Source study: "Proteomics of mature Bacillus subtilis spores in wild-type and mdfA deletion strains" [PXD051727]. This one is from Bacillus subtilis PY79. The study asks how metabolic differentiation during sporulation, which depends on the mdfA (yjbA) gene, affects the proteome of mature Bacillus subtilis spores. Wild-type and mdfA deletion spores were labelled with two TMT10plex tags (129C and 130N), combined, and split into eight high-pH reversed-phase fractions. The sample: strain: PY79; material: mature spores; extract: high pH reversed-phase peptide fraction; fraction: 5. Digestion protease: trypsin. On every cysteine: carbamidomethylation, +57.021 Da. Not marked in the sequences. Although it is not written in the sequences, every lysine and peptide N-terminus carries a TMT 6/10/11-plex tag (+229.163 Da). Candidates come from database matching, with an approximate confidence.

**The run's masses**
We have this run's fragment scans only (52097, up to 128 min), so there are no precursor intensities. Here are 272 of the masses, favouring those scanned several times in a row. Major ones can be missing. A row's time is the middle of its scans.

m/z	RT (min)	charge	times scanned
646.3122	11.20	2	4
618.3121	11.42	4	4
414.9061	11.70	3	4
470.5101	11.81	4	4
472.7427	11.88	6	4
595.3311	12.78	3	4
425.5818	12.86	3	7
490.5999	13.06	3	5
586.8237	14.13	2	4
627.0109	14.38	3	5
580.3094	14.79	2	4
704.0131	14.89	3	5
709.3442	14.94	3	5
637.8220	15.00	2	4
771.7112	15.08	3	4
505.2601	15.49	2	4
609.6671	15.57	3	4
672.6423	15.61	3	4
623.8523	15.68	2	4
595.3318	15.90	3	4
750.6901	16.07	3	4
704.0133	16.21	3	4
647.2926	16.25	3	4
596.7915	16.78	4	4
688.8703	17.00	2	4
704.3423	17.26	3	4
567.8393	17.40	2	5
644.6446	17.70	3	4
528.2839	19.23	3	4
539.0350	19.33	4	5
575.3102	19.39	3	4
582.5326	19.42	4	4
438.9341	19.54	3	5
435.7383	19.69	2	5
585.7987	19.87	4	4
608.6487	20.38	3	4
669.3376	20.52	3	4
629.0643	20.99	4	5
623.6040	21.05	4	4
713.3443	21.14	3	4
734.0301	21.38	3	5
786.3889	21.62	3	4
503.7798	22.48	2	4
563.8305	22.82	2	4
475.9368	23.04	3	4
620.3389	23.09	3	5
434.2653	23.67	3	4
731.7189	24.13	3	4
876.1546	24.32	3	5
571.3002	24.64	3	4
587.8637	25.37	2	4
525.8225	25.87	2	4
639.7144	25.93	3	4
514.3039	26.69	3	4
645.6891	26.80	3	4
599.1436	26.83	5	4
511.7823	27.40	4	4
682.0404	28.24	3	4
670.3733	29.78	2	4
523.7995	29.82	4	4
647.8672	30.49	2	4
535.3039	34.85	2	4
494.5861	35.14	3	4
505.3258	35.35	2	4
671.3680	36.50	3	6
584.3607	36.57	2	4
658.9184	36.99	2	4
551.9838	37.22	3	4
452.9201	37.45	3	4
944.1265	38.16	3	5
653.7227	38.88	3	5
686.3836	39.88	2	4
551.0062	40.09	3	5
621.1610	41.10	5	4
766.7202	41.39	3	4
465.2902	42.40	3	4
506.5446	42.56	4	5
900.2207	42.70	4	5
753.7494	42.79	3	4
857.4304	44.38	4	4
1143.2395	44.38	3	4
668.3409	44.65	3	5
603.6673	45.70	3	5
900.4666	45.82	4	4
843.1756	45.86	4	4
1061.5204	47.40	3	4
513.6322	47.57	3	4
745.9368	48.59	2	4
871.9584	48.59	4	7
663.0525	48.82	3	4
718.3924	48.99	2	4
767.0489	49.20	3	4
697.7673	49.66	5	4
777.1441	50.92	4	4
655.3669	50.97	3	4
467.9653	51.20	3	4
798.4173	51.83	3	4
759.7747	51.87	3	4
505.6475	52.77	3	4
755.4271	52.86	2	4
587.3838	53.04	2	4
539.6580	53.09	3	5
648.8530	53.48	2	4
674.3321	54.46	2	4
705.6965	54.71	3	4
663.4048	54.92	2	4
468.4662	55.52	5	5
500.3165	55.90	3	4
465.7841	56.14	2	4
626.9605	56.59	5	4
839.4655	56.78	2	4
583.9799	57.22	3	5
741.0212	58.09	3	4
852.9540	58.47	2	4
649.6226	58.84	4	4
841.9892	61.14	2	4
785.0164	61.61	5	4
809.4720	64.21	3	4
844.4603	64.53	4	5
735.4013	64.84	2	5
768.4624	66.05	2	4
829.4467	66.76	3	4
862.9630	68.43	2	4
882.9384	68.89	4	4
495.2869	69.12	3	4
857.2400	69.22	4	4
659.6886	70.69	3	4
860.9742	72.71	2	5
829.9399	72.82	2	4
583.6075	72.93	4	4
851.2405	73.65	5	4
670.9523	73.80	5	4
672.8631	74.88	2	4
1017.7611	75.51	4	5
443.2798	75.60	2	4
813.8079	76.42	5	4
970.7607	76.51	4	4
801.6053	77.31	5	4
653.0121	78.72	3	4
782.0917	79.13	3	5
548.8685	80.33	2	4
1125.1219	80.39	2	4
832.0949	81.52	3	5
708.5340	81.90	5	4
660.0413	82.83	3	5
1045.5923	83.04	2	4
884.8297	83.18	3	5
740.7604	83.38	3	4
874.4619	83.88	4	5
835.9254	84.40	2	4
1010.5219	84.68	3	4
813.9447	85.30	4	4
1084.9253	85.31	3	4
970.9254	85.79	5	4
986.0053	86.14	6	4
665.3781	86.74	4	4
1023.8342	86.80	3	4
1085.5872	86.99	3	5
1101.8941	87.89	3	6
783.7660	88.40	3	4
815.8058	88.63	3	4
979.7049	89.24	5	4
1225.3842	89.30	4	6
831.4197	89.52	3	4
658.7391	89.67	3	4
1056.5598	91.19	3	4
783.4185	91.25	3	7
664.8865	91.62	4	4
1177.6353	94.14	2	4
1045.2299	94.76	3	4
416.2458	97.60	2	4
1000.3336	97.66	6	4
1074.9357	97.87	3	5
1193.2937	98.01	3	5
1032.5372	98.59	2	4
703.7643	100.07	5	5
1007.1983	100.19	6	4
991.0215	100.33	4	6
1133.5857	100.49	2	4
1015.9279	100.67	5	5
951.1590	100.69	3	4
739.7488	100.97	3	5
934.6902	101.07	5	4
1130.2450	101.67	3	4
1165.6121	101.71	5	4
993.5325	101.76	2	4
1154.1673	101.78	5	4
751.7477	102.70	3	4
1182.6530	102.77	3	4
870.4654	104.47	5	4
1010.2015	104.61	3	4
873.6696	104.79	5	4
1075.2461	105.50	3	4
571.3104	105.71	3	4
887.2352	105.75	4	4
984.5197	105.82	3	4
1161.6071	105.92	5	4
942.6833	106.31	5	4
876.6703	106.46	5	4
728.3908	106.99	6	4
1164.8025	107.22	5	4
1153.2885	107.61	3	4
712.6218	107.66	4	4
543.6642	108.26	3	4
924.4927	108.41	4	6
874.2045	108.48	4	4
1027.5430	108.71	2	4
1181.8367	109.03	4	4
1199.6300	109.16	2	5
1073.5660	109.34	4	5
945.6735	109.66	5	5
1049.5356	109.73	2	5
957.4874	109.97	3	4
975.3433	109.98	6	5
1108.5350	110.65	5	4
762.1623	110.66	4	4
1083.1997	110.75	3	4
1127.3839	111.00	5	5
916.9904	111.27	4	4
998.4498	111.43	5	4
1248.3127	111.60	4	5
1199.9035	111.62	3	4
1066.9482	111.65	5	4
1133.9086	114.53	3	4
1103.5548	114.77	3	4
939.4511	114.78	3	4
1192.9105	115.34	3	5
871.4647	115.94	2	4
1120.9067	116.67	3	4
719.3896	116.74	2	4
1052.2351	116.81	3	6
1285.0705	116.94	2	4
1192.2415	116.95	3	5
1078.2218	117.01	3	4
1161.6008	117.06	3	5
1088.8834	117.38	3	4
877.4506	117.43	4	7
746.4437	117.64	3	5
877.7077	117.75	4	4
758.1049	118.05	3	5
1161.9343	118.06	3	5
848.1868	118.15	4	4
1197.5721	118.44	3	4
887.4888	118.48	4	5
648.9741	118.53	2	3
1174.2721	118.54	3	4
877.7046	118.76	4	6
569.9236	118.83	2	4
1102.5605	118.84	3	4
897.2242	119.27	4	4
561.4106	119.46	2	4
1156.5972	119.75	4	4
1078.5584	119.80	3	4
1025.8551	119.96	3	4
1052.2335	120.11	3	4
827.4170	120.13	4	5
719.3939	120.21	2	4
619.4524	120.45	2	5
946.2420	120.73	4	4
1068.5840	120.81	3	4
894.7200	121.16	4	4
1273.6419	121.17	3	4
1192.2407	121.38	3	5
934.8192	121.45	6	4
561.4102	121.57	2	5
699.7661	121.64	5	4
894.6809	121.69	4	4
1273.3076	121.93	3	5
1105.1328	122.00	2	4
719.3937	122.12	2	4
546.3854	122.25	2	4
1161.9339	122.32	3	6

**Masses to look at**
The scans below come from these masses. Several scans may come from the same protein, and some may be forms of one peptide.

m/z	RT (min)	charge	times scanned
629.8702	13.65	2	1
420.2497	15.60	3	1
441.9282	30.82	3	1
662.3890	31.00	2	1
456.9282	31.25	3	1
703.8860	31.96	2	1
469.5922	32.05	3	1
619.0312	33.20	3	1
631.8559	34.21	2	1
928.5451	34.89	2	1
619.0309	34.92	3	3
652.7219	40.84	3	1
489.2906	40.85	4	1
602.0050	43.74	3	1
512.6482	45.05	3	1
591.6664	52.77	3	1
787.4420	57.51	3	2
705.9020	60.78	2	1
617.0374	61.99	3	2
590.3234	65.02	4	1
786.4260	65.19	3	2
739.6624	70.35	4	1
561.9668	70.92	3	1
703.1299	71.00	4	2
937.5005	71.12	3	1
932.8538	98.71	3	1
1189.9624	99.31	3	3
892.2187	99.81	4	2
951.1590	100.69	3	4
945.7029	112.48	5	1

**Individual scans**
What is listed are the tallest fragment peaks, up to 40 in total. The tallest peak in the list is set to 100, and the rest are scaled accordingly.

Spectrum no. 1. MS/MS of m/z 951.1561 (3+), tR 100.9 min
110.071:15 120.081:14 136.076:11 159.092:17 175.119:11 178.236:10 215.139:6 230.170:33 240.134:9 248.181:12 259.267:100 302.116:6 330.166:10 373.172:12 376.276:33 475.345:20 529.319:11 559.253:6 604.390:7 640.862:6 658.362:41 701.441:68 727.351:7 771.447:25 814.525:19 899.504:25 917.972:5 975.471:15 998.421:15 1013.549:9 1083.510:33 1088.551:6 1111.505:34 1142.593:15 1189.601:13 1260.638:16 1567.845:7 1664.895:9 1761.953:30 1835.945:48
Top candidate: EGLEIQNESM(+15.99)TLATITFQNYFR at M+1 - 90%
Assignments: 175.119 (y1), 727.351 (y5), 975.471 (y7), 1088.551 (y8), 1189.601 (y9), 1260.638 (y10), 529.319 (b3), 658.362 (b4), 771.447 (b5), 899.504 (b6), 1013.549 (b7), 1142.593 (b8), 120.081 (immonium F), 136.076 (immonium Y), 230.170 (intact tag)

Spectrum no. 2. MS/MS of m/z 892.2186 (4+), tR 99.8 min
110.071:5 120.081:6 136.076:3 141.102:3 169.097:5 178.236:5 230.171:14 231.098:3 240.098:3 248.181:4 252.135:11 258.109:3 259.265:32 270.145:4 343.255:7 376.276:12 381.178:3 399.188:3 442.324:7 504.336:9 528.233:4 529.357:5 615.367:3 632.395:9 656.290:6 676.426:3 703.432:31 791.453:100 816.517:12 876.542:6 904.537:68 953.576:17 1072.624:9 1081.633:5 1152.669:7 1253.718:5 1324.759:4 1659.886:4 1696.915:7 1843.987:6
Top candidate: LVSFDIPATEEQVFTTSM(+15.99)ATAQHIAQQK - 99%
Assignments: 376.276 (y1), 504.336 (y2), 632.395 (y3), 703.432 (y4), 816.517 (y5), 953.576 (y6), 1081.633 (y7), 1152.669 (y8), 1253.718 (y9), 1324.759 (y10), 1659.886 (y13), 343.255 (b1), 442.324 (b2), 529.357 (b3), 676.426 (b4), 791.453 (b5), 904.537 (b6), 1072.624 (b8), 615.367 (y3-NH3), 1696.915 (y14-CH4SO), 1843.987 (y15-CH4SO), 876.542 (a6), 141.102 (int. PA-CO), 169.097 (int. PA), 231.098 (int. TE), 240.098 (int. EQ-H2O), 252.135 (int. PAT-H2O), 258.109 (int. EQ), 270.145 (int. PAT), 399.188 (int. PATE), 528.233 (int. PATEE), 656.290 (int. PATEEQ), 110.071 (immonium H), 120.081 (immonium F), 230.171 (intact tag)

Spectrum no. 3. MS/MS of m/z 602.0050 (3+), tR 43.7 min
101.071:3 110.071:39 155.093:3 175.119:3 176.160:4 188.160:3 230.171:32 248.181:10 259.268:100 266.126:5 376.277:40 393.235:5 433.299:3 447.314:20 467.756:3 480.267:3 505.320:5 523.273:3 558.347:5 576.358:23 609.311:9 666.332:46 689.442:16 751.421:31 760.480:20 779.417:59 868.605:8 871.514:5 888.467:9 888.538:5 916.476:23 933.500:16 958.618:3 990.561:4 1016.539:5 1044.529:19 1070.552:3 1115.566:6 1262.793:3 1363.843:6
Top candidate: YSEGLHQAIEAK - 99%
Assignments: 376.277 (y1), 447.314 (y2), 576.358 (y3), 689.442 (y4), 760.480 (y5), 888.538 (y6), 393.235 (b1), 480.267 (b2), 609.311 (b3), 666.332 (b4), 779.417 (b5), 916.476 (b6), 1044.529 (b7), 1115.566 (b8), 558.347 (y3-H2O), 871.514 (y6-NH3), 751.421 (a5), 1016.539 (a7), 266.126 (int. HQ), 101.071 (immonium Q), 110.071 (immonium H), 230.171 (intact tag)

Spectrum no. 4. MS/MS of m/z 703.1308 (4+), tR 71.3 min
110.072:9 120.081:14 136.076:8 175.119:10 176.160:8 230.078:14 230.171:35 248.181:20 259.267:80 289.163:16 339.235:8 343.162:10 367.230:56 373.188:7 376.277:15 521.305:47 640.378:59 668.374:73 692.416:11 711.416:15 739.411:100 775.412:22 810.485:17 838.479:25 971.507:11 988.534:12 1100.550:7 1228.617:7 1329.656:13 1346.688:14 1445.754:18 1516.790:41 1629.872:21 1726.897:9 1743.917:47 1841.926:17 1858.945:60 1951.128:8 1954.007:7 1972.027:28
Top candidate: HPGFAVLN(+0.98)NIAVTQEGRPLFENR - 80%; else HPGFAVLNN(+0.98)IAVTQEGRPLFENR - 15%
Localization is not certain.
Assignments for the leading candidate: 175.119 (y1), 289.163 (y2), 775.412 (y6), 988.534 (y8), 1346.688 (y11), 1445.754 (y12), 1516.790 (y13), 1629.872 (y14), 1743.917 (y15), 1858.945 (y16), 1972.027 (y17), 367.230 (b1), 521.305 (b3), 668.374 (b4), 739.411 (b5), 838.479 (b6), 971.507 (y8-NH3), 1100.550 (y9-NH3), 1228.617 (y10-NH3), 1329.656 (y11-NH3), 1726.897 (y15-NH3), 1841.926 (y16-NH3), 1954.007 (y17-H2O), 339.235 (a1), 640.378 (a4), 711.416 (a5), 810.485 (a6), 230.078 (int. N(+0.98)N), 343.162 (int. LN(+0.98)N), 373.188 (int. PGFA), 110.072 (immonium H), 120.081 (immonium F), 230.171 (intact tag)

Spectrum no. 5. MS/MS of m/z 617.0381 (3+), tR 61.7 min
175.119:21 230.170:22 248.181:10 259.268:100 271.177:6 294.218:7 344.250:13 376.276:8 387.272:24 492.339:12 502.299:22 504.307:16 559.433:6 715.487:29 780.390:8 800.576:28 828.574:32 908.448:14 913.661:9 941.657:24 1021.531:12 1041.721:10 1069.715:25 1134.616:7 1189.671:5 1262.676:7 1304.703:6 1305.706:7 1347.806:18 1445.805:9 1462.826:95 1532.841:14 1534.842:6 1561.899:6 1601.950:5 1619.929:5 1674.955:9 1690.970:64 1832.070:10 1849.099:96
Top candidate: KQLLQYDDVLR - 99%
Assignments: 175.119 (y1), 387.272 (y3), 502.299 (y4), 780.390 (y6), 908.448 (y7), 1021.531 (y8), 1134.616 (y9), 1262.676 (y10), 294.218 (b1++), 715.487 (b2), 828.574 (b3), 941.657 (b4), 1069.715 (b5), 1347.806 (b7), 1462.826 (b8), 1561.899 (b9), 271.177 (y2-NH3), 1445.805 (b8-NH3), 559.433 (a1), 800.576 (a3), 913.661 (a4), 1041.721 (a5), 1849.099 (prec), 230.170 (intact tag)

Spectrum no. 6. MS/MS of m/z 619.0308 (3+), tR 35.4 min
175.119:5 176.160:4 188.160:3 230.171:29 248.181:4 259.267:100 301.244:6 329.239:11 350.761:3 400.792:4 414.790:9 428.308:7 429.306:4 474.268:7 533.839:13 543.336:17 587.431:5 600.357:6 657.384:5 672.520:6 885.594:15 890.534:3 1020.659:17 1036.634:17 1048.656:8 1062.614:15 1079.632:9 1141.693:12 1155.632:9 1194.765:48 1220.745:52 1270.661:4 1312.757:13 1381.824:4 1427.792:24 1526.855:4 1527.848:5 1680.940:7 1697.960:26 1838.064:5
Top candidate: VVN(+0.98)GNPNVKPTTR - 99%
Assignments: 175.119 (y1), 474.268 (y4), 1141.693 (y8), 1312.757 (y10), 1427.792 (y11), 1526.855 (y12), 329.239 (b1), 428.308 (b2), 543.336 (b3), 600.357 (b4), 1381.824 (b9), 301.244 (a1), 230.171 (intact tag), 1527.848 (y12 isotope)

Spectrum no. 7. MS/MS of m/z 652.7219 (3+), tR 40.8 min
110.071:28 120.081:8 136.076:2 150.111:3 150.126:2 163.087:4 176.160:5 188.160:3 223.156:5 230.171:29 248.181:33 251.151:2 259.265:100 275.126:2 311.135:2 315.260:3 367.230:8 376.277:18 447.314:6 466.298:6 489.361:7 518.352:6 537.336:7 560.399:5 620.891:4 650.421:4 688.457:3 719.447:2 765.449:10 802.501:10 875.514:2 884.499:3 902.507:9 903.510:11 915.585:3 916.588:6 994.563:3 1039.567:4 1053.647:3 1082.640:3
Top candidate: HVALN(+0.98)HHINQALK at M+2 - 90%
Assignments: 376.277 (y1), 489.361 (y2), 560.399 (y3), 688.457 (y4), 802.501 (y5), 915.585 (y6), 367.230 (b1), 466.298 (b2), 537.336 (b3), 650.421 (b4), 765.449 (b5), 902.507 (b6), 1039.567 (b7), 884.499 (b6-H2O), 110.071 (immonium H), 230.171 (intact tag), 903.510 (b6 isotope), 916.588 (y6 isotope)

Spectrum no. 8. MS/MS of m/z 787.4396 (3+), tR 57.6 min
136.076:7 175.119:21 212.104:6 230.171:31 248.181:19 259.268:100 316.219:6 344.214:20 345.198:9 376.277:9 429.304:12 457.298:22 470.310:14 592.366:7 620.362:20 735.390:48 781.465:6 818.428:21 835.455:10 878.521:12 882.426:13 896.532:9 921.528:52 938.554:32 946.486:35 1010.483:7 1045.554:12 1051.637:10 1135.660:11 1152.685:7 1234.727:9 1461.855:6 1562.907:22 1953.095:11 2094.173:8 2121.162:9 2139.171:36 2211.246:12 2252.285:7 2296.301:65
Top candidate: NIYN(+0.98)M(+15.99)QVVTIPTNRPVVR - 99%
Assignments: 175.119 (y1), 470.310 (y4), 938.554 (y8), 1051.637 (y9), 1152.685 (y10), 344.214 (b1), 457.298 (b2), 620.362 (b3), 735.390 (b4), 882.426 (b5), 1010.483 (b6), 921.528 (y8-NH3), 1135.660 (y10-NH3), 1234.727 (y11-NH3), 1461.855 (y13-NH3), 1953.095 (y17-CH4SO), 818.428 (b5-CH4SO), 946.486 (b6-CH4SO), 1045.554 (b7-CH4SO), 316.219 (a1), 429.304 (a2), 592.366 (a3), 136.076 (immonium Y), 230.171 (intact tag)

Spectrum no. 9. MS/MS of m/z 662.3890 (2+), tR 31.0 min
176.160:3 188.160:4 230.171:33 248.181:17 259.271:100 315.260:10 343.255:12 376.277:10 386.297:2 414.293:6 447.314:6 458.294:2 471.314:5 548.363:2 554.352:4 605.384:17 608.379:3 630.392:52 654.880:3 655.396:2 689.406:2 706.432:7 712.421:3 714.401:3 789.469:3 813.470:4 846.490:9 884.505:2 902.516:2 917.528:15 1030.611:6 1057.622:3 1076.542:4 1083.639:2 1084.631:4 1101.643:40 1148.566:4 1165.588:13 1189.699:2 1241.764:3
Top candidate: LAGM(+15.99)TGTAK - 99%
Assignments: 376.277 (y1), 447.314 (y2), 548.363 (y3), 605.384 (y4), 706.432 (y5), 343.255 (b1), 414.293 (b2), 471.314 (b3), 689.406 (y5-NH3), 789.469 (y6-CH4SO), 846.490 (y7-CH4SO), 917.528 (y8-CH4SO), 554.352 (b4-CH4SO), 655.396 (b5-CH4SO), 712.421 (b6-CH4SO), 813.470 (b7-CH4SO), 884.505 (b8-CH4SO), 315.260 (a1), 386.297 (a2), 630.392 (prec-CH4SO++), 230.171 (intact tag)

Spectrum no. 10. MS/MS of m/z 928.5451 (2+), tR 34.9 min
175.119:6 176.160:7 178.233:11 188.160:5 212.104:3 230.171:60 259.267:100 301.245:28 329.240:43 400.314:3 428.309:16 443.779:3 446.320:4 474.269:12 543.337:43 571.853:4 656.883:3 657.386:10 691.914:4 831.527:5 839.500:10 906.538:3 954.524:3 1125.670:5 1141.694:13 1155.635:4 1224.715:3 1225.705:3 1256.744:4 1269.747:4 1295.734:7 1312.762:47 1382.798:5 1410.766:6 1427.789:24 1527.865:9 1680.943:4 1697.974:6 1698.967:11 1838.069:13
Top candidate: VVN(+0.98)GNPNVKPTTR at M+1 - 90%
Assignments: 175.119 (y1), 474.269 (y4), 831.527 (y5), 1141.694 (y8), 1312.762 (y10), 656.883 (y10++), 1427.789 (y11), 329.240 (b1), 428.309 (b2), 543.337 (b3), 1295.734 (y10-NH3), 1410.766 (y11-NH3), 301.245 (a1), 400.314 (a2), 212.104 (int. NP), 230.171 (intact tag), 657.386 (y10++ isotope)

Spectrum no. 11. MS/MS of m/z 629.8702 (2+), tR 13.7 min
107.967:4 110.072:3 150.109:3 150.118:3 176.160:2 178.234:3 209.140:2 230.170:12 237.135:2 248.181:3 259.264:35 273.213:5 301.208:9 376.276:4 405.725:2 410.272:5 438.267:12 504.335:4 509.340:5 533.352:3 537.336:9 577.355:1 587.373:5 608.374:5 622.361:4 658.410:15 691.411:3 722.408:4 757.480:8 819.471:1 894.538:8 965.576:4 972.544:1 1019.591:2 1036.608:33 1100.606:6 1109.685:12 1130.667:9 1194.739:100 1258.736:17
Top candidate: AHVAM(+15.99)QK - 99%
Assignments: 376.276 (y1), 504.335 (y2), 722.408 (y4), 301.208 (b1), 438.267 (b2), 537.336 (b3), 608.374 (b4), 587.373 (y3-CH4SO), 658.410 (y4-CH4SO), 757.480 (y5-CH4SO), 894.538 (y6-CH4SO), 691.411 (b5-CH4SO), 819.471 (b6-CH4SO), 273.213 (a1), 410.272 (a2), 509.340 (a3), 1258.736 (prec), 110.072 (immonium H), 230.170 (intact tag)

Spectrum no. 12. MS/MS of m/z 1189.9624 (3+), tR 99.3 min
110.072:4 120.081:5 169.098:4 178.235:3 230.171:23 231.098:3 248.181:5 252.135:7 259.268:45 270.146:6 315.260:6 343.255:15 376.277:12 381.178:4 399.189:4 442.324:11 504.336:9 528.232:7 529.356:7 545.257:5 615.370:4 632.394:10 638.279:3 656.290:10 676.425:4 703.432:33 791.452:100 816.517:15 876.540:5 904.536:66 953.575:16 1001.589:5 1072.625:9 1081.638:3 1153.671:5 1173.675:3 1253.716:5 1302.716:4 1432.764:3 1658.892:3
Top candidate: LVSFDIPATEEQVFTTSM(+15.99)ATAQHIAQQK at M+2 - 99%
Assignments: 376.277 (y1), 504.336 (y2), 632.394 (y3), 703.432 (y4), 816.517 (y5), 953.575 (y6), 1081.638 (y7), 1253.716 (y9), 343.255 (b1), 442.324 (b2), 529.356 (b3), 676.425 (b4), 791.452 (b5), 904.536 (b6), 1001.589 (b7), 1072.625 (b8), 1173.675 (b9), 1302.716 (b10), 1658.892 (b13), 615.370 (y3-NH3), 315.260 (a1), 876.540 (a6), 169.098 (int. PA), 231.098 (int. TE), 252.135 (int. PAT-H2O), 270.146 (int. PAT), 399.189 (int. PATE), 528.232 (int. PATEE), 656.290 (int. PATEEQ), 110.072 (immonium H), 120.081 (immonium F), 230.171 (intact tag)

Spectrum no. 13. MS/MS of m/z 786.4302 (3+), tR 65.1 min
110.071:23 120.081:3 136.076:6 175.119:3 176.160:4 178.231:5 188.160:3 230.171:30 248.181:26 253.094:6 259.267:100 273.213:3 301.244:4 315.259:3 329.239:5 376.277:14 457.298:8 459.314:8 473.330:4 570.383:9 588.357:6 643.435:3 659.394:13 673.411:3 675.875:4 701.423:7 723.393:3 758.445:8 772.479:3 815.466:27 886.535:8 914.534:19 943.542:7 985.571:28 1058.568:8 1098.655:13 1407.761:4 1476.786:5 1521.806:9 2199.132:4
Top candidate: VQLMGGVALHDGNIAEM(+15.99)K - 99%
Assignments: 376.277 (y1), 723.393 (y4), 329.239 (b1), 457.298 (b2), 570.383 (b3), 701.423 (b4), 758.445 (b5), 815.466 (b6), 914.534 (b7), 985.571 (b8), 1098.655 (b9), 675.875 (b11++), 1407.761 (b12), 1521.806 (b13), 459.314 (y2-CH4SO), 588.357 (y3-CH4SO), 659.394 (y4-CH4SO), 772.479 (y5-CH4SO), 943.542 (y7-CH4SO), 1058.568 (y8-CH4SO), 301.244 (a1), 886.535 (a7), 253.094 (int. HD), 110.071 (immonium H), 230.171 (intact tag)

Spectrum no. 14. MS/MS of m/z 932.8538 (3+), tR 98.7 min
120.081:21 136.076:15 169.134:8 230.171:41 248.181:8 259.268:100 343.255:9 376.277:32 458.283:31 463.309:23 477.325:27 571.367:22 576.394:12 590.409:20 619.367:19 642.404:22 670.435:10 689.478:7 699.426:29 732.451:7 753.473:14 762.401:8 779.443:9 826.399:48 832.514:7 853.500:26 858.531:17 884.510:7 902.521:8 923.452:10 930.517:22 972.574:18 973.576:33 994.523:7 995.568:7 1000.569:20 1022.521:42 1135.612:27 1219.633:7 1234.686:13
Top candidate: YM(+15.99)TGQPVLVGTVAVETSELISK - 90%
Assignments: 376.277 (y1), 463.309 (y2), 576.394 (y3), 689.478 (y4), 826.399 (b5), 923.452 (b6), 1022.521 (b7), 1135.612 (b8), 762.401 (b5-CH4SO), 994.523 (a7), 136.076 (immonium Y), 230.171 (intact tag)

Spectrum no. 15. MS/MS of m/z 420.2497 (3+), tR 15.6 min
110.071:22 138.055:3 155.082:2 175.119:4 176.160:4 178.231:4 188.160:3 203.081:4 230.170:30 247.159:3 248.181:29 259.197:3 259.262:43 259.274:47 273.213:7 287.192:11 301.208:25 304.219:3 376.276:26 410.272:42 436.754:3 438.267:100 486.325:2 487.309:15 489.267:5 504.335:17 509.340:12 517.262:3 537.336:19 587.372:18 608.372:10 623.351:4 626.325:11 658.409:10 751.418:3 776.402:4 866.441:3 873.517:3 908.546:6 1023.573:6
Same neutral mass as scan 11, at another charge, but 2 min later. Shared peaks include that scan's b1, b2, b3, b4, y1 and y2.
Top candidate: AHVAM(+15.99)QK - 99%
Assignments: 376.276 (y1), 504.335 (y2), 301.208 (b1), 438.267 (b2), 537.336 (b3), 608.372 (b4), 486.325 (y2-H2O), 487.309 (y2-NH3), 587.372 (y3-CH4SO), 658.409 (y4-CH4SO), 866.441 (b6-NH3), 273.213 (a1), 410.272 (a2), 509.340 (a3), 110.071 (immonium H), 230.170 (intact tag)

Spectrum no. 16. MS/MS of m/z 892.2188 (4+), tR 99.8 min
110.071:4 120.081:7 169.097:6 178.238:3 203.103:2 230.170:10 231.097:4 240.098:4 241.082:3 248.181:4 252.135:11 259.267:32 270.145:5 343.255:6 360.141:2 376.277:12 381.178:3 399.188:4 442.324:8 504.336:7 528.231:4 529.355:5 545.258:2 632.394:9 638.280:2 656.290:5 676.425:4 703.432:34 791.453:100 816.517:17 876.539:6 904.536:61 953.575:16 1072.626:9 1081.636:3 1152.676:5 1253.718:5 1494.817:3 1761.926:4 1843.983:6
The same precursor as scan 2 and at about the same time. The peaks in common include scan 2's y2, y3, y4, y5, y6, y7, y8 and y9.
Top candidate: LVSFDIPATEEQVFTTSM(+15.99)ATAQHIAQQK - 99%
Assignments: 376.277 (y1), 504.336 (y2), 632.394 (y3), 703.432 (y4), 816.517 (y5), 953.575 (y6), 1081.636 (y7), 1152.676 (y8), 1253.718 (y9), 343.255 (b1), 442.324 (b2), 529.355 (b3), 676.425 (b4), 791.453 (b5), 904.536 (b6), 1072.626 (b8), 1494.817 (y12-CH4SO), 1843.983 (y15-CH4SO), 876.539 (a6), 169.097 (int. PA), 203.103 (int. TT), 231.097 (int. TE), 252.135 (int. PAT-H2O), 270.145 (int. PAT), 360.141 (int. TEE), 399.188 (int. PATE), 528.231 (int. PATEE), 656.290 (int. PATEEQ), 110.071 (immonium H), 120.081 (immonium F), 230.170 (intact tag)

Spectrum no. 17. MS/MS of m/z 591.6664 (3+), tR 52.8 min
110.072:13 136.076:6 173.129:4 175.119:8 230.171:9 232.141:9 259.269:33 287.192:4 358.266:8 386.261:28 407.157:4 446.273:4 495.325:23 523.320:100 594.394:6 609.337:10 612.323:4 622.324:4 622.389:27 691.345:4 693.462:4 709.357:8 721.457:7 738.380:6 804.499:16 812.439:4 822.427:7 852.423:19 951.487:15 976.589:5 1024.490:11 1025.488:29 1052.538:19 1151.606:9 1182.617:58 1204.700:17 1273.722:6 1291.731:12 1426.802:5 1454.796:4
Top candidate: GVHVVTVNEYLASR - 99%
Assignments: 175.119 (y1), 446.273 (y4), 609.337 (y5), 738.380 (y6), 852.423 (y7), 951.487 (y8), 1052.538 (y9), 1151.606 (y10), 287.192 (b1), 386.261 (b2), 523.320 (b3), 622.389 (b4), 721.457 (b5), 804.499 (b6-H2O), 358.266 (a2), 495.325 (a3), 594.394 (a4), 693.462 (a5), 407.157 (int. NEY), 110.072 (immonium H), 136.076 (immonium Y), 230.171 (intact tag)

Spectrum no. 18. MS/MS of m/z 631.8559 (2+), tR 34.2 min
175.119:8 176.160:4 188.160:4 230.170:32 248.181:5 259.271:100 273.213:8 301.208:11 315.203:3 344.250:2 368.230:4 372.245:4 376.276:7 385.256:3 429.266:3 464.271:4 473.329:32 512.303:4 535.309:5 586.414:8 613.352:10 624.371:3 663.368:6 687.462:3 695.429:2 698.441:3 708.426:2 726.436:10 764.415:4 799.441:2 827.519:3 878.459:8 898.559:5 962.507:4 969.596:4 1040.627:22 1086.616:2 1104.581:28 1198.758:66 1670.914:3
Top candidate: AYAQTNPLR - 99%
Assignments: 175.119 (y1), 385.256 (y3), 799.441 (y7), 962.507 (y8), 301.208 (b1), 464.271 (b2), 535.309 (b3), 663.368 (b4), 764.415 (b5), 878.459 (b6), 368.230 (y3-NH3), 273.213 (a1), 230.170 (intact tag)

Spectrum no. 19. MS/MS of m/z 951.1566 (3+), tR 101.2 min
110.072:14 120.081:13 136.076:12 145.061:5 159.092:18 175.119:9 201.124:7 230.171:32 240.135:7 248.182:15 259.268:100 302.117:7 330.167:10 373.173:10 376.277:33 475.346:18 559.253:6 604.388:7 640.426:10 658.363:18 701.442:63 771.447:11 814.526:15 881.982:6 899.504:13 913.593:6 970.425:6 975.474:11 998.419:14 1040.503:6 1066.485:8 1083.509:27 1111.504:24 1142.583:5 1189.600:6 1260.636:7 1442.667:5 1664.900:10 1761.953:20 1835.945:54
Top candidate: EGLEIQNESM(+15.99)TLATITFQNYFR at M+1 - 85%
Assignments: 175.119 (y1), 975.474 (y7), 1189.600 (y9), 1260.636 (y10), 1040.503 (y17++), 658.363 (b4), 771.447 (b5), 899.504 (b6), 1142.583 (b8), 120.081 (immonium F), 136.076 (immonium Y), 230.171 (intact tag)

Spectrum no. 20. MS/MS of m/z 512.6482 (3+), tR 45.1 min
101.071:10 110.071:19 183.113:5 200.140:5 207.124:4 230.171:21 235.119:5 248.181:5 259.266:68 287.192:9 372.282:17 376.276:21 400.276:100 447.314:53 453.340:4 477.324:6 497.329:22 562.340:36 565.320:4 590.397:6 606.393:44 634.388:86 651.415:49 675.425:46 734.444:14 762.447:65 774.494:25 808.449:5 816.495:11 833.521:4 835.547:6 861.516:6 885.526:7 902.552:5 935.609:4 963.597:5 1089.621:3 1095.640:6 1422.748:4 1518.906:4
Top candidate: GIPHQVLN(+0.98)AK - 99%
Assignments: 376.276 (y1), 447.314 (y2), 562.340 (y3), 675.425 (y4), 774.494 (y5), 902.552 (y6), 287.192 (b1), 400.276 (b2), 497.329 (b3), 634.388 (b4), 762.447 (b5), 861.516 (b6), 1089.621 (b8), 885.526 (y6-NH3), 372.282 (a2), 606.393 (a4), 833.521 (a6), 207.124 (int. PH-CO), 235.119 (int. PH), 101.071 (immonium Q), 110.071 (immonium H), 230.171 (intact tag)

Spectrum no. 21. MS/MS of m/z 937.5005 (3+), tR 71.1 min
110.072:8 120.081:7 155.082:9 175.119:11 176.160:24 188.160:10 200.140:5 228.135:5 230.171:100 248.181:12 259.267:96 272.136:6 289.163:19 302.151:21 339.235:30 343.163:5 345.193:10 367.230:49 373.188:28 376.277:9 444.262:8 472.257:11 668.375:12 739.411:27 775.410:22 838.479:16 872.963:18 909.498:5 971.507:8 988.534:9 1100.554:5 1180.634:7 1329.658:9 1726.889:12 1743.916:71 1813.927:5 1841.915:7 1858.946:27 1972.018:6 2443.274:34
Top candidate: HPGFAVLN(+0.98)NIAVTQEGRPLFENR at M+1 - 90%
Assignments: 175.119 (y1), 289.163 (y2), 775.410 (y6), 988.534 (y8), 1743.916 (y15), 1858.946 (y16), 1972.018 (y17), 2443.274 (y22), 367.230 (b1), 668.375 (b4), 739.411 (b5), 838.479 (b6), 1180.634 (b9), 272.136 (y2-NH3), 971.507 (y8-NH3), 1100.554 (y9-NH3), 1329.658 (y11-NH3), 1726.889 (y15-NH3), 1841.915 (y16-NH3), 339.235 (a1), 155.082 (int. PG), 200.140 (int. NI-CO), 228.135 (int. NI), 302.151 (int. PGF), 343.163 (int. LN(+0.98)N), 373.188 (int. PGFA), 472.257 (int. PGFAV), 110.072 (immonium H), 120.081 (immonium F), 230.171 (intact tag)

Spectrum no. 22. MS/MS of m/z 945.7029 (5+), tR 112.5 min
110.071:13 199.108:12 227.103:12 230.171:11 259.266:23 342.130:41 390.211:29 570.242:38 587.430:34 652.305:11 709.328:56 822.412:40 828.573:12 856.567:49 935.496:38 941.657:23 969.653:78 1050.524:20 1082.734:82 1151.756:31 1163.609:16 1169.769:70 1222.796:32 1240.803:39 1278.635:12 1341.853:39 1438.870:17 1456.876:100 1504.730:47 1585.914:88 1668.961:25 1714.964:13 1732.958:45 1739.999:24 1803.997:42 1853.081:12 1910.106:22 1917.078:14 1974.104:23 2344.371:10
Top candidate: KPTAILSATDEM(+15.99)ALGIIHAAQDQGLSIPEDLDIIGFDNTR - 99%
Assignments: 390.211 (y3), 652.305 (y5), 709.328 (y6), 822.412 (y7), 935.496 (y8), 1050.524 (y9), 1163.609 (y10), 1278.635 (y11), 1504.730 (y13), 587.430 (b1), 856.567 (b4), 969.653 (b5), 1082.734 (b6), 1169.769 (b7), 1240.803 (b8), 1341.853 (b9), 1456.876 (b10), 1585.914 (b11), 1732.958 (b12), 1803.997 (b13), 1917.078 (b14), 1974.104 (b15), 1151.756 (b7-H2O), 1222.796 (b8-H2O), 1438.870 (b10-H2O), 1668.961 (b12-CH4SO), 1739.999 (b13-CH4SO), 1853.081 (b14-CH4SO), 1910.106 (b15-CH4SO), 2344.371 (b19-CH4SO), 828.573 (a4), 941.657 (a5), 199.108 (int. PT), 227.103 (int. PE), 342.130 (int. PED), 570.242 (int. PEDLD), 110.071 (immonium H), 230.171 (intact tag)

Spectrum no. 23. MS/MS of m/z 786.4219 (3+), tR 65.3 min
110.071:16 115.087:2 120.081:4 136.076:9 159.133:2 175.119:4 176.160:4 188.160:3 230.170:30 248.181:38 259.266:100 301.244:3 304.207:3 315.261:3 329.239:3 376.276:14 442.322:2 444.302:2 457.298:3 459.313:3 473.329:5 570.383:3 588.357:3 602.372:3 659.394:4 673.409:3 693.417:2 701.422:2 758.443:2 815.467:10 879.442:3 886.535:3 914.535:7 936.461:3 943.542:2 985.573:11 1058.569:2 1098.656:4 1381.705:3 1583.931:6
The same precursor as scan 13 and at about the same time. Recurring here: scan 13's b3, b4, b5, b6, b7, b8, b9 and y1.
Top candidate: VQLMGGVALHDGNIAEM(+15.99)K - 90%
Assignments: 376.276 (y1), 329.239 (b1), 457.298 (b2), 570.383 (b3), 701.422 (b4), 758.443 (b5), 815.467 (b6), 914.535 (b7), 985.573 (b8), 1098.656 (b9), 459.313 (y2-CH4SO), 588.357 (y3-CH4SO), 659.394 (y4-CH4SO), 943.542 (y7-CH4SO), 1058.569 (y8-CH4SO), 301.244 (a1), 886.535 (a7), 110.071 (immonium H), 230.170 (intact tag)

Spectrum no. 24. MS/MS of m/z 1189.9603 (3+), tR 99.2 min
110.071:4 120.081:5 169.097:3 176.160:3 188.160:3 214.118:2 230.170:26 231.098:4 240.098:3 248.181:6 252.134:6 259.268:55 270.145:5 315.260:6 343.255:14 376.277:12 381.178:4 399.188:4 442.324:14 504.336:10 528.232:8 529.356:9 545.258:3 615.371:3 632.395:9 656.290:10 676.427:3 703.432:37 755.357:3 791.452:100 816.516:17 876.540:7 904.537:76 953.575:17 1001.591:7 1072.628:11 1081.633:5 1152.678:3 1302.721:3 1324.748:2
Top candidate: LVSFDIPATEEQVFTTSM(+15.99)ATAQHIAQQK at M+2 - 98%
Assignments: 376.277 (y1), 504.336 (y2), 632.395 (y3), 703.432 (y4), 816.516 (y5), 953.575 (y6), 1081.633 (y7), 1152.678 (y8), 1324.748 (y10), 343.255 (b1), 442.324 (b2), 529.356 (b3), 676.427 (b4), 791.452 (b5), 904.537 (b6), 1001.591 (b7), 1072.628 (b8), 1302.721 (b10), 615.371 (y3-NH3), 315.260 (a1), 876.540 (a6), 169.097 (int. PA), 231.098 (int. TE), 252.134 (int. PAT-H2O), 270.145 (int. PAT), 399.188 (int. PATE), 528.232 (int. PATEE), 656.290 (int. PATEEQ), 110.071 (immonium H), 120.081 (immonium F), 230.170 (intact tag)

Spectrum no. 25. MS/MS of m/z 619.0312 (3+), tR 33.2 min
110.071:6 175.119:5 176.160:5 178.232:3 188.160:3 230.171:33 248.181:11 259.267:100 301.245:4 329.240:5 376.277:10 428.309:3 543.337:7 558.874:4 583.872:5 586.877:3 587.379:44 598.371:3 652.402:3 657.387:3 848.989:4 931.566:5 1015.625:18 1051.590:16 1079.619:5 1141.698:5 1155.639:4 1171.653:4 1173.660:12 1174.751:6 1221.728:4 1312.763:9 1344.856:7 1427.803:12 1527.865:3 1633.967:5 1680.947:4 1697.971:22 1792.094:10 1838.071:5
Same precursor as scan 6, but 2 min earlier. Shared peaks include that scan's b1, b2, b3, y1, y8, y10 and y11.
Top candidate: VVN(+0.98)GNPNVKPTTR - 65%
Assignments: 175.119 (y1), 1141.698 (y8), 1312.763 (y10), 1427.803 (y11), 329.240 (b1), 428.309 (b2), 543.337 (b3), 301.245 (a1), 230.171 (intact tag)

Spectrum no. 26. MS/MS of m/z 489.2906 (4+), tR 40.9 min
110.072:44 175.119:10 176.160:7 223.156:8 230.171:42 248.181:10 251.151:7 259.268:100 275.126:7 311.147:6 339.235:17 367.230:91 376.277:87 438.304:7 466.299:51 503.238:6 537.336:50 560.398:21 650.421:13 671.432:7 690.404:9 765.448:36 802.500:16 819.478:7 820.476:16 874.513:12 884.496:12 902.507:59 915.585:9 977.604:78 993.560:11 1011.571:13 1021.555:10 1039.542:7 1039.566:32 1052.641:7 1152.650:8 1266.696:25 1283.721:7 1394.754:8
Top candidate: HVALN(+0.98)HHINQALK - 99%
Assignments: 376.277 (y1), 560.398 (y3), 802.500 (y5), 915.585 (y6), 1052.641 (y7), 367.230 (b1), 466.299 (b2), 537.336 (b3), 650.421 (b4), 765.448 (b5), 902.507 (b6), 1039.566 (b7), 1152.650 (b8), 1266.696 (b9), 1394.754 (b10), 671.432 (y4-NH3), 884.496 (b6-H2O), 1021.555 (b7-H2O), 339.235 (a1), 438.304 (a2), 874.513 (a6), 1011.571 (a7), 223.156 (int. HI-CO), 251.151 (int. HI), 275.126 (int. HH), 503.238 (int. LN(+0.98)HH), 110.072 (immonium H), 230.171 (intact tag)

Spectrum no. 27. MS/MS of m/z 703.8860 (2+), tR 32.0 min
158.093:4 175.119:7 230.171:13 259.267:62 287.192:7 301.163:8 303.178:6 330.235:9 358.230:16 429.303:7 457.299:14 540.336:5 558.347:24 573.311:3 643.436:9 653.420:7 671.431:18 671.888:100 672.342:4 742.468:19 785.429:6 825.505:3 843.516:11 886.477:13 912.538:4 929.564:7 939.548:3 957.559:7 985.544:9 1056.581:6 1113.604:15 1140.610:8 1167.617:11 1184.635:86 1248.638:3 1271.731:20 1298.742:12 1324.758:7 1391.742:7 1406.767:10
Top candidate: GAVTIATNM(+15.99)AGR - 99%
Assignments: 175.119 (y1), 303.178 (y3), 287.192 (b1), 358.230 (b2), 457.299 (b3), 558.347 (b4), 671.431 (b5), 742.468 (b6), 843.516 (b7), 957.559 (b8), 158.093 (y1-NH3), 672.342 (y7-CH4SO), 785.429 (y8-CH4SO), 886.477 (y9-CH4SO), 985.544 (y10-CH4SO), 1056.581 (y11-CH4SO), 540.336 (b4-H2O), 653.420 (b5-H2O), 825.505 (b7-H2O), 939.548 (b8-H2O), 330.235 (a2), 429.303 (a3), 643.436 (a5), 929.564 (a8), 671.888 (prec-CH4SO++), 1406.767 (prec), 230.171 (intact tag)

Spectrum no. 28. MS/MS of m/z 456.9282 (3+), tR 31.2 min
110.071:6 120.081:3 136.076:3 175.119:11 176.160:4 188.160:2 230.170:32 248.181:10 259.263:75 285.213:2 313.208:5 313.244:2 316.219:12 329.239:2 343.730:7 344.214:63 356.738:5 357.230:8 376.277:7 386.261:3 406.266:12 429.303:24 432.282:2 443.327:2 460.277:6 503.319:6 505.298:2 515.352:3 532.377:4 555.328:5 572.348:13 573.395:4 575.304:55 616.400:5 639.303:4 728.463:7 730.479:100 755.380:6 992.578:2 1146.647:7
Top candidate: M(+15.99)FDPTKR - 95%
Assignments: 175.119 (y1), 532.377 (y2), 730.479 (y4), 992.578 (y6), 639.303 (b3), 515.352 (y2-NH3), 616.400 (y3-NH3), 356.738 (y4-H2O++), 357.230 (y4-NH3++), 460.277 (b2-CH4SO), 575.304 (b3-CH4SO), 120.081 (immonium F), 230.170 (intact tag)

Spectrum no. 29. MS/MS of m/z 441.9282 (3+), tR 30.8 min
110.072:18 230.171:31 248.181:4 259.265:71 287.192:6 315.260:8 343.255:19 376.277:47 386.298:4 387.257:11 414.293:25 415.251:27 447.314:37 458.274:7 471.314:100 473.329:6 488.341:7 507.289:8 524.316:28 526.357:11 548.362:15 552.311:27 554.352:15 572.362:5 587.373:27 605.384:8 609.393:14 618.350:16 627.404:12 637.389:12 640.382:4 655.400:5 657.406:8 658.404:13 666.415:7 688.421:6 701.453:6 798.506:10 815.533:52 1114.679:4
Same neutral mass as scan 9, in a different charge state and at about the same time. Shared peaks include that scan's b1, b2, b3, y1, y2, y3 and y4.
Top candidate: LAGM(+15.99)TGTAK - 99%
Assignments: 376.277 (y1), 447.314 (y2), 548.362 (y3), 605.384 (y4), 343.255 (b1), 414.293 (b2), 471.314 (b3), 618.350 (b4), 587.373 (y4-H2O), 688.421 (y5-H2O), 554.352 (b4-CH4SO), 655.400 (b5-CH4SO), 315.260 (a1), 386.298 (a2), 230.171 (intact tag)

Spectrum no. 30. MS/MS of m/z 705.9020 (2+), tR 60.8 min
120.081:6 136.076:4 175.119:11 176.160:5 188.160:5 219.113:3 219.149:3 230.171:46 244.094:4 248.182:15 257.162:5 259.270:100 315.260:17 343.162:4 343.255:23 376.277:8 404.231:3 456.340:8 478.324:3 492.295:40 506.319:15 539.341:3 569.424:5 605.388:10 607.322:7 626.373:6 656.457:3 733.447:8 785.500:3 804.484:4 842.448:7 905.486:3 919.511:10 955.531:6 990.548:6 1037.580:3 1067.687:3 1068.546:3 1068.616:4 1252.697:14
Top candidate: LYVQAN(+0.98)AFVR - 99%
Assignments: 175.119 (y1), 492.295 (y4), 607.322 (y5), 905.486 (y8), 1068.546 (y9), 343.255 (b1), 506.319 (b2), 605.388 (b3), 733.447 (b4), 804.484 (b5), 919.511 (b6), 990.548 (b7), 257.162 (y2-NH3), 404.231 (y3-NH3), 315.260 (a1), 478.324 (a2), 219.113 (int. AF), 120.081 (immonium F), 136.076 (immonium Y), 230.171 (intact tag)

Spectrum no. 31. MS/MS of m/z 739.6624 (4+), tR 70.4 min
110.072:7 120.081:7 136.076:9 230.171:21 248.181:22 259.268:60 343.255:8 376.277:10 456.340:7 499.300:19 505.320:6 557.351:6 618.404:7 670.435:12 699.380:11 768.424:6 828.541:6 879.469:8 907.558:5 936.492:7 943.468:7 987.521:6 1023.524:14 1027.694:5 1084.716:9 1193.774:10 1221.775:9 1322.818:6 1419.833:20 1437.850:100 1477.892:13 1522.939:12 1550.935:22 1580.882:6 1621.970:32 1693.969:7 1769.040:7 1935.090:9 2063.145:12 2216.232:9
Top candidate: LLVDKGHTDIAFVSGPM(+15.99)AEPINR at M+1 - 98%
Assignments: 499.300 (y4), 699.380 (y6), 943.468 (y8), 343.255 (b1), 456.340 (b2), 670.435 (b4), 1027.694 (b5), 1084.716 (b6), 1221.775 (b7), 1322.818 (b8), 1437.850 (b9), 1550.935 (b10), 1621.970 (b11), 1769.040 (b12), 879.469 (y8-CH4SO), 936.492 (y9-CH4SO), 1023.524 (y10-CH4SO), 1419.833 (b9-H2O), 1193.774 (a7), 1522.939 (a10), 110.072 (immonium H), 120.081 (immonium F), 230.171 (intact tag)

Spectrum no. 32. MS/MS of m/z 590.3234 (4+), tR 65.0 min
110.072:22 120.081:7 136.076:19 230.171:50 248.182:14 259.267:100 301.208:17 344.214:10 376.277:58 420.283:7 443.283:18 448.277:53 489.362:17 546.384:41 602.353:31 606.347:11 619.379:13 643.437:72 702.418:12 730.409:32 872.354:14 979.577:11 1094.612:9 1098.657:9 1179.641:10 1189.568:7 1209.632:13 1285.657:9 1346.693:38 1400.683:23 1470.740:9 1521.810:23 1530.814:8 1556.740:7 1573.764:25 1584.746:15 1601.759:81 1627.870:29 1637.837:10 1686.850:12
Top candidate: not identified

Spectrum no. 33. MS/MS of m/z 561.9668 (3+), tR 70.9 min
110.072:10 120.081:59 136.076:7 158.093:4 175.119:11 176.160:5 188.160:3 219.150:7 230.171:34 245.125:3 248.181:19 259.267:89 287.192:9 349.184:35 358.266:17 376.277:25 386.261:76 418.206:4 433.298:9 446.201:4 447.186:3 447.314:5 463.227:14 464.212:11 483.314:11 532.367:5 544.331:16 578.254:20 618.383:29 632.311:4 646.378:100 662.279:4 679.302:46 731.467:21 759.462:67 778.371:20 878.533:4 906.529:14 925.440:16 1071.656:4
Top candidate: GVPYLFVTNN(+0.98)SSR - 95%
Assignments: 175.119 (y1), 349.184 (y3), 464.212 (y4), 578.254 (y5), 679.302 (y6), 778.371 (y7), 925.440 (y8), 463.227 (y8++), 287.192 (b1), 386.261 (b2), 483.314 (b3), 646.378 (b4), 759.462 (b5), 906.529 (b6), 158.093 (y1-NH3), 245.125 (y2-NH3), 446.201 (y4-H2O), 447.186 (y4-NH3), 662.279 (y6-NH3), 358.266 (a2), 618.383 (a4), 731.467 (a5), 878.533 (a6), 120.081 (immonium F), 136.076 (immonium Y), 230.171 (intact tag)

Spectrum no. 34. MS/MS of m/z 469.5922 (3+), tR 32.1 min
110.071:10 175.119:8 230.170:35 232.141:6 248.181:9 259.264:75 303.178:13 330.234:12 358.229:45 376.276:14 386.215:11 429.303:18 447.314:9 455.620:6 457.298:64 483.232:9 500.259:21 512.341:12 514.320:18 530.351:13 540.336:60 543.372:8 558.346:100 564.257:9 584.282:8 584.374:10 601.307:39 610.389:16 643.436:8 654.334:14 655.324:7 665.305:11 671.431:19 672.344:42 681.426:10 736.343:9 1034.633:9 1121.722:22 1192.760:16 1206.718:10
Same neutral mass as scan 27, in a different charge state and at about the same time. Shared peaks include scan 27's b2, b3, b4, b5, y1 and y3.
Top candidate: GAVTIATNM(+15.99)AGR - 99%
Assignments: 175.119 (y1), 232.141 (y2), 303.178 (y3), 564.257 (y5), 665.305 (y6), 736.343 (y7), 358.229 (b2), 457.298 (b3), 558.346 (b4), 671.431 (b5), 386.215 (y4-CH4SO), 500.259 (y5-CH4SO), 601.307 (y6-CH4SO), 672.344 (y7-CH4SO), 540.336 (b4-H2O), 330.234 (a2), 429.303 (a3), 530.351 (a4), 643.436 (a5), 230.170 (intact tag)

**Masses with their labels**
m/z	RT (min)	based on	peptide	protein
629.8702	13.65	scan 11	AHVAM(+15.99)QK	secA
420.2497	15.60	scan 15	AHVAM(+15.99)QK	secA
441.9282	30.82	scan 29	LAGM(+15.99)TGTAK	secA
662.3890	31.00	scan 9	LAGM(+15.99)TGTAK	secA
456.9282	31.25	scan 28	M(+15.99)FDPTKR	secA
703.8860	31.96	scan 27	GAVTIATNM(+15.99)AGR	secA
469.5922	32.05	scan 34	GAVTIATNM(+15.99)AGR	secA
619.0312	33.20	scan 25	VVN(+0.98)GNPNVKPTTR (uncertain)	ccpA, if the peptide is right
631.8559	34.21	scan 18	AYAQTNPLR	secA
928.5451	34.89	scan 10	VVN(+0.98)GNPNVKPTTR at M+1	ccpA
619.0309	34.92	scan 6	VVN(+0.98)GNPNVKPTTR	ccpA
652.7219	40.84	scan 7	HVALN(+0.98)HHINQALK at M+2	secA
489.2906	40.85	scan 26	HVALN(+0.98)HHINQALK	secA
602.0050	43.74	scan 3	YSEGLHQAIEAK	secA
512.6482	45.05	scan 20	GIPHQVLN(+0.98)AK	secA
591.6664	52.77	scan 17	GVHVVTVNEYLASR	secA
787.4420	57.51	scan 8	NIYN(+0.98)M(+15.99)QVVTIPTNRPVVR	secA
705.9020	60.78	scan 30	LYVQAN(+0.98)AFVR	secA
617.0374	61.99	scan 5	KQLLQYDDVLR	secA
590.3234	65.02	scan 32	unknown	-
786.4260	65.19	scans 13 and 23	VQLMGGVALHDGNIAEM(+15.99)K	secA
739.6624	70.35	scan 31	LLVDKGHTDIAFVSGPM(+15.99)AEPINR at M+1	ccpA
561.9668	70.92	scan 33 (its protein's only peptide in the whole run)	GVPYLFVTNN(+0.98)SSR	yutF (rests on one peptide)
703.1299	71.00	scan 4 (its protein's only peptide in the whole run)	HPGFAVLN(+0.98)NIAVTQEGRPLFENR (site uncertain)	hmoB (rests on one peptide)
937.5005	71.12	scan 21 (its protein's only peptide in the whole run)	HPGFAVLN(+0.98)NIAVTQEGRPLFENR at M+1	hmoB (rests on one peptide)
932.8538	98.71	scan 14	YM(+15.99)TGQPVLVGTVAVETSELISK	secA
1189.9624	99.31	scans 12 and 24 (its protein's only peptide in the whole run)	LVSFDIPATEEQVFTTSM(+15.99)ATAQHIAQQK at M+2	yutF (rests on one peptide)
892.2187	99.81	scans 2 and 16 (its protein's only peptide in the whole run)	LVSFDIPATEEQVFTTSM(+15.99)ATAQHIAQQK	yutF (rests on one peptide)
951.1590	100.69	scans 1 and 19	EGLEIQNESM(+15.99)TLATITFQNYFR at M+1	secA
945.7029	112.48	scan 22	KPTAILSATDEM(+15.99)ALGIIHAAQDQGLSIPEDLDIIGFDNTR	ccpA

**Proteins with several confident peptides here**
- Scans 1, 3, 5, 7, 8, 9, 11, 13, 14, 15, 17, 18, 19, 20, 23, 26, 27, 28, 29, 30 and 34: 15 peptides of Protein translocase subunit SecA (secA, P28366). These scans cover residues 8-14, 84-101, 123-136, 233-242, 283-302, 329-362, 367-375, 383-400, 426-447, 453-462, 478-489, 594-604 and 742-750 of its 841 residues.
- Scans 2, 12, 16, 24 and 33: 2 peptides of 5'-nucleotidase YutF (yutF, O32125). These scans cover residues 36-48 and 57-84 of its 256 residues.
- Scans 6, 10, 22 and 31: 3 peptides of Catabolite control protein A (ccpA, P25144). These scans cover residues 23-35, 172-194 and 240-279 of its 334 residues. Scan 25 may belong here too.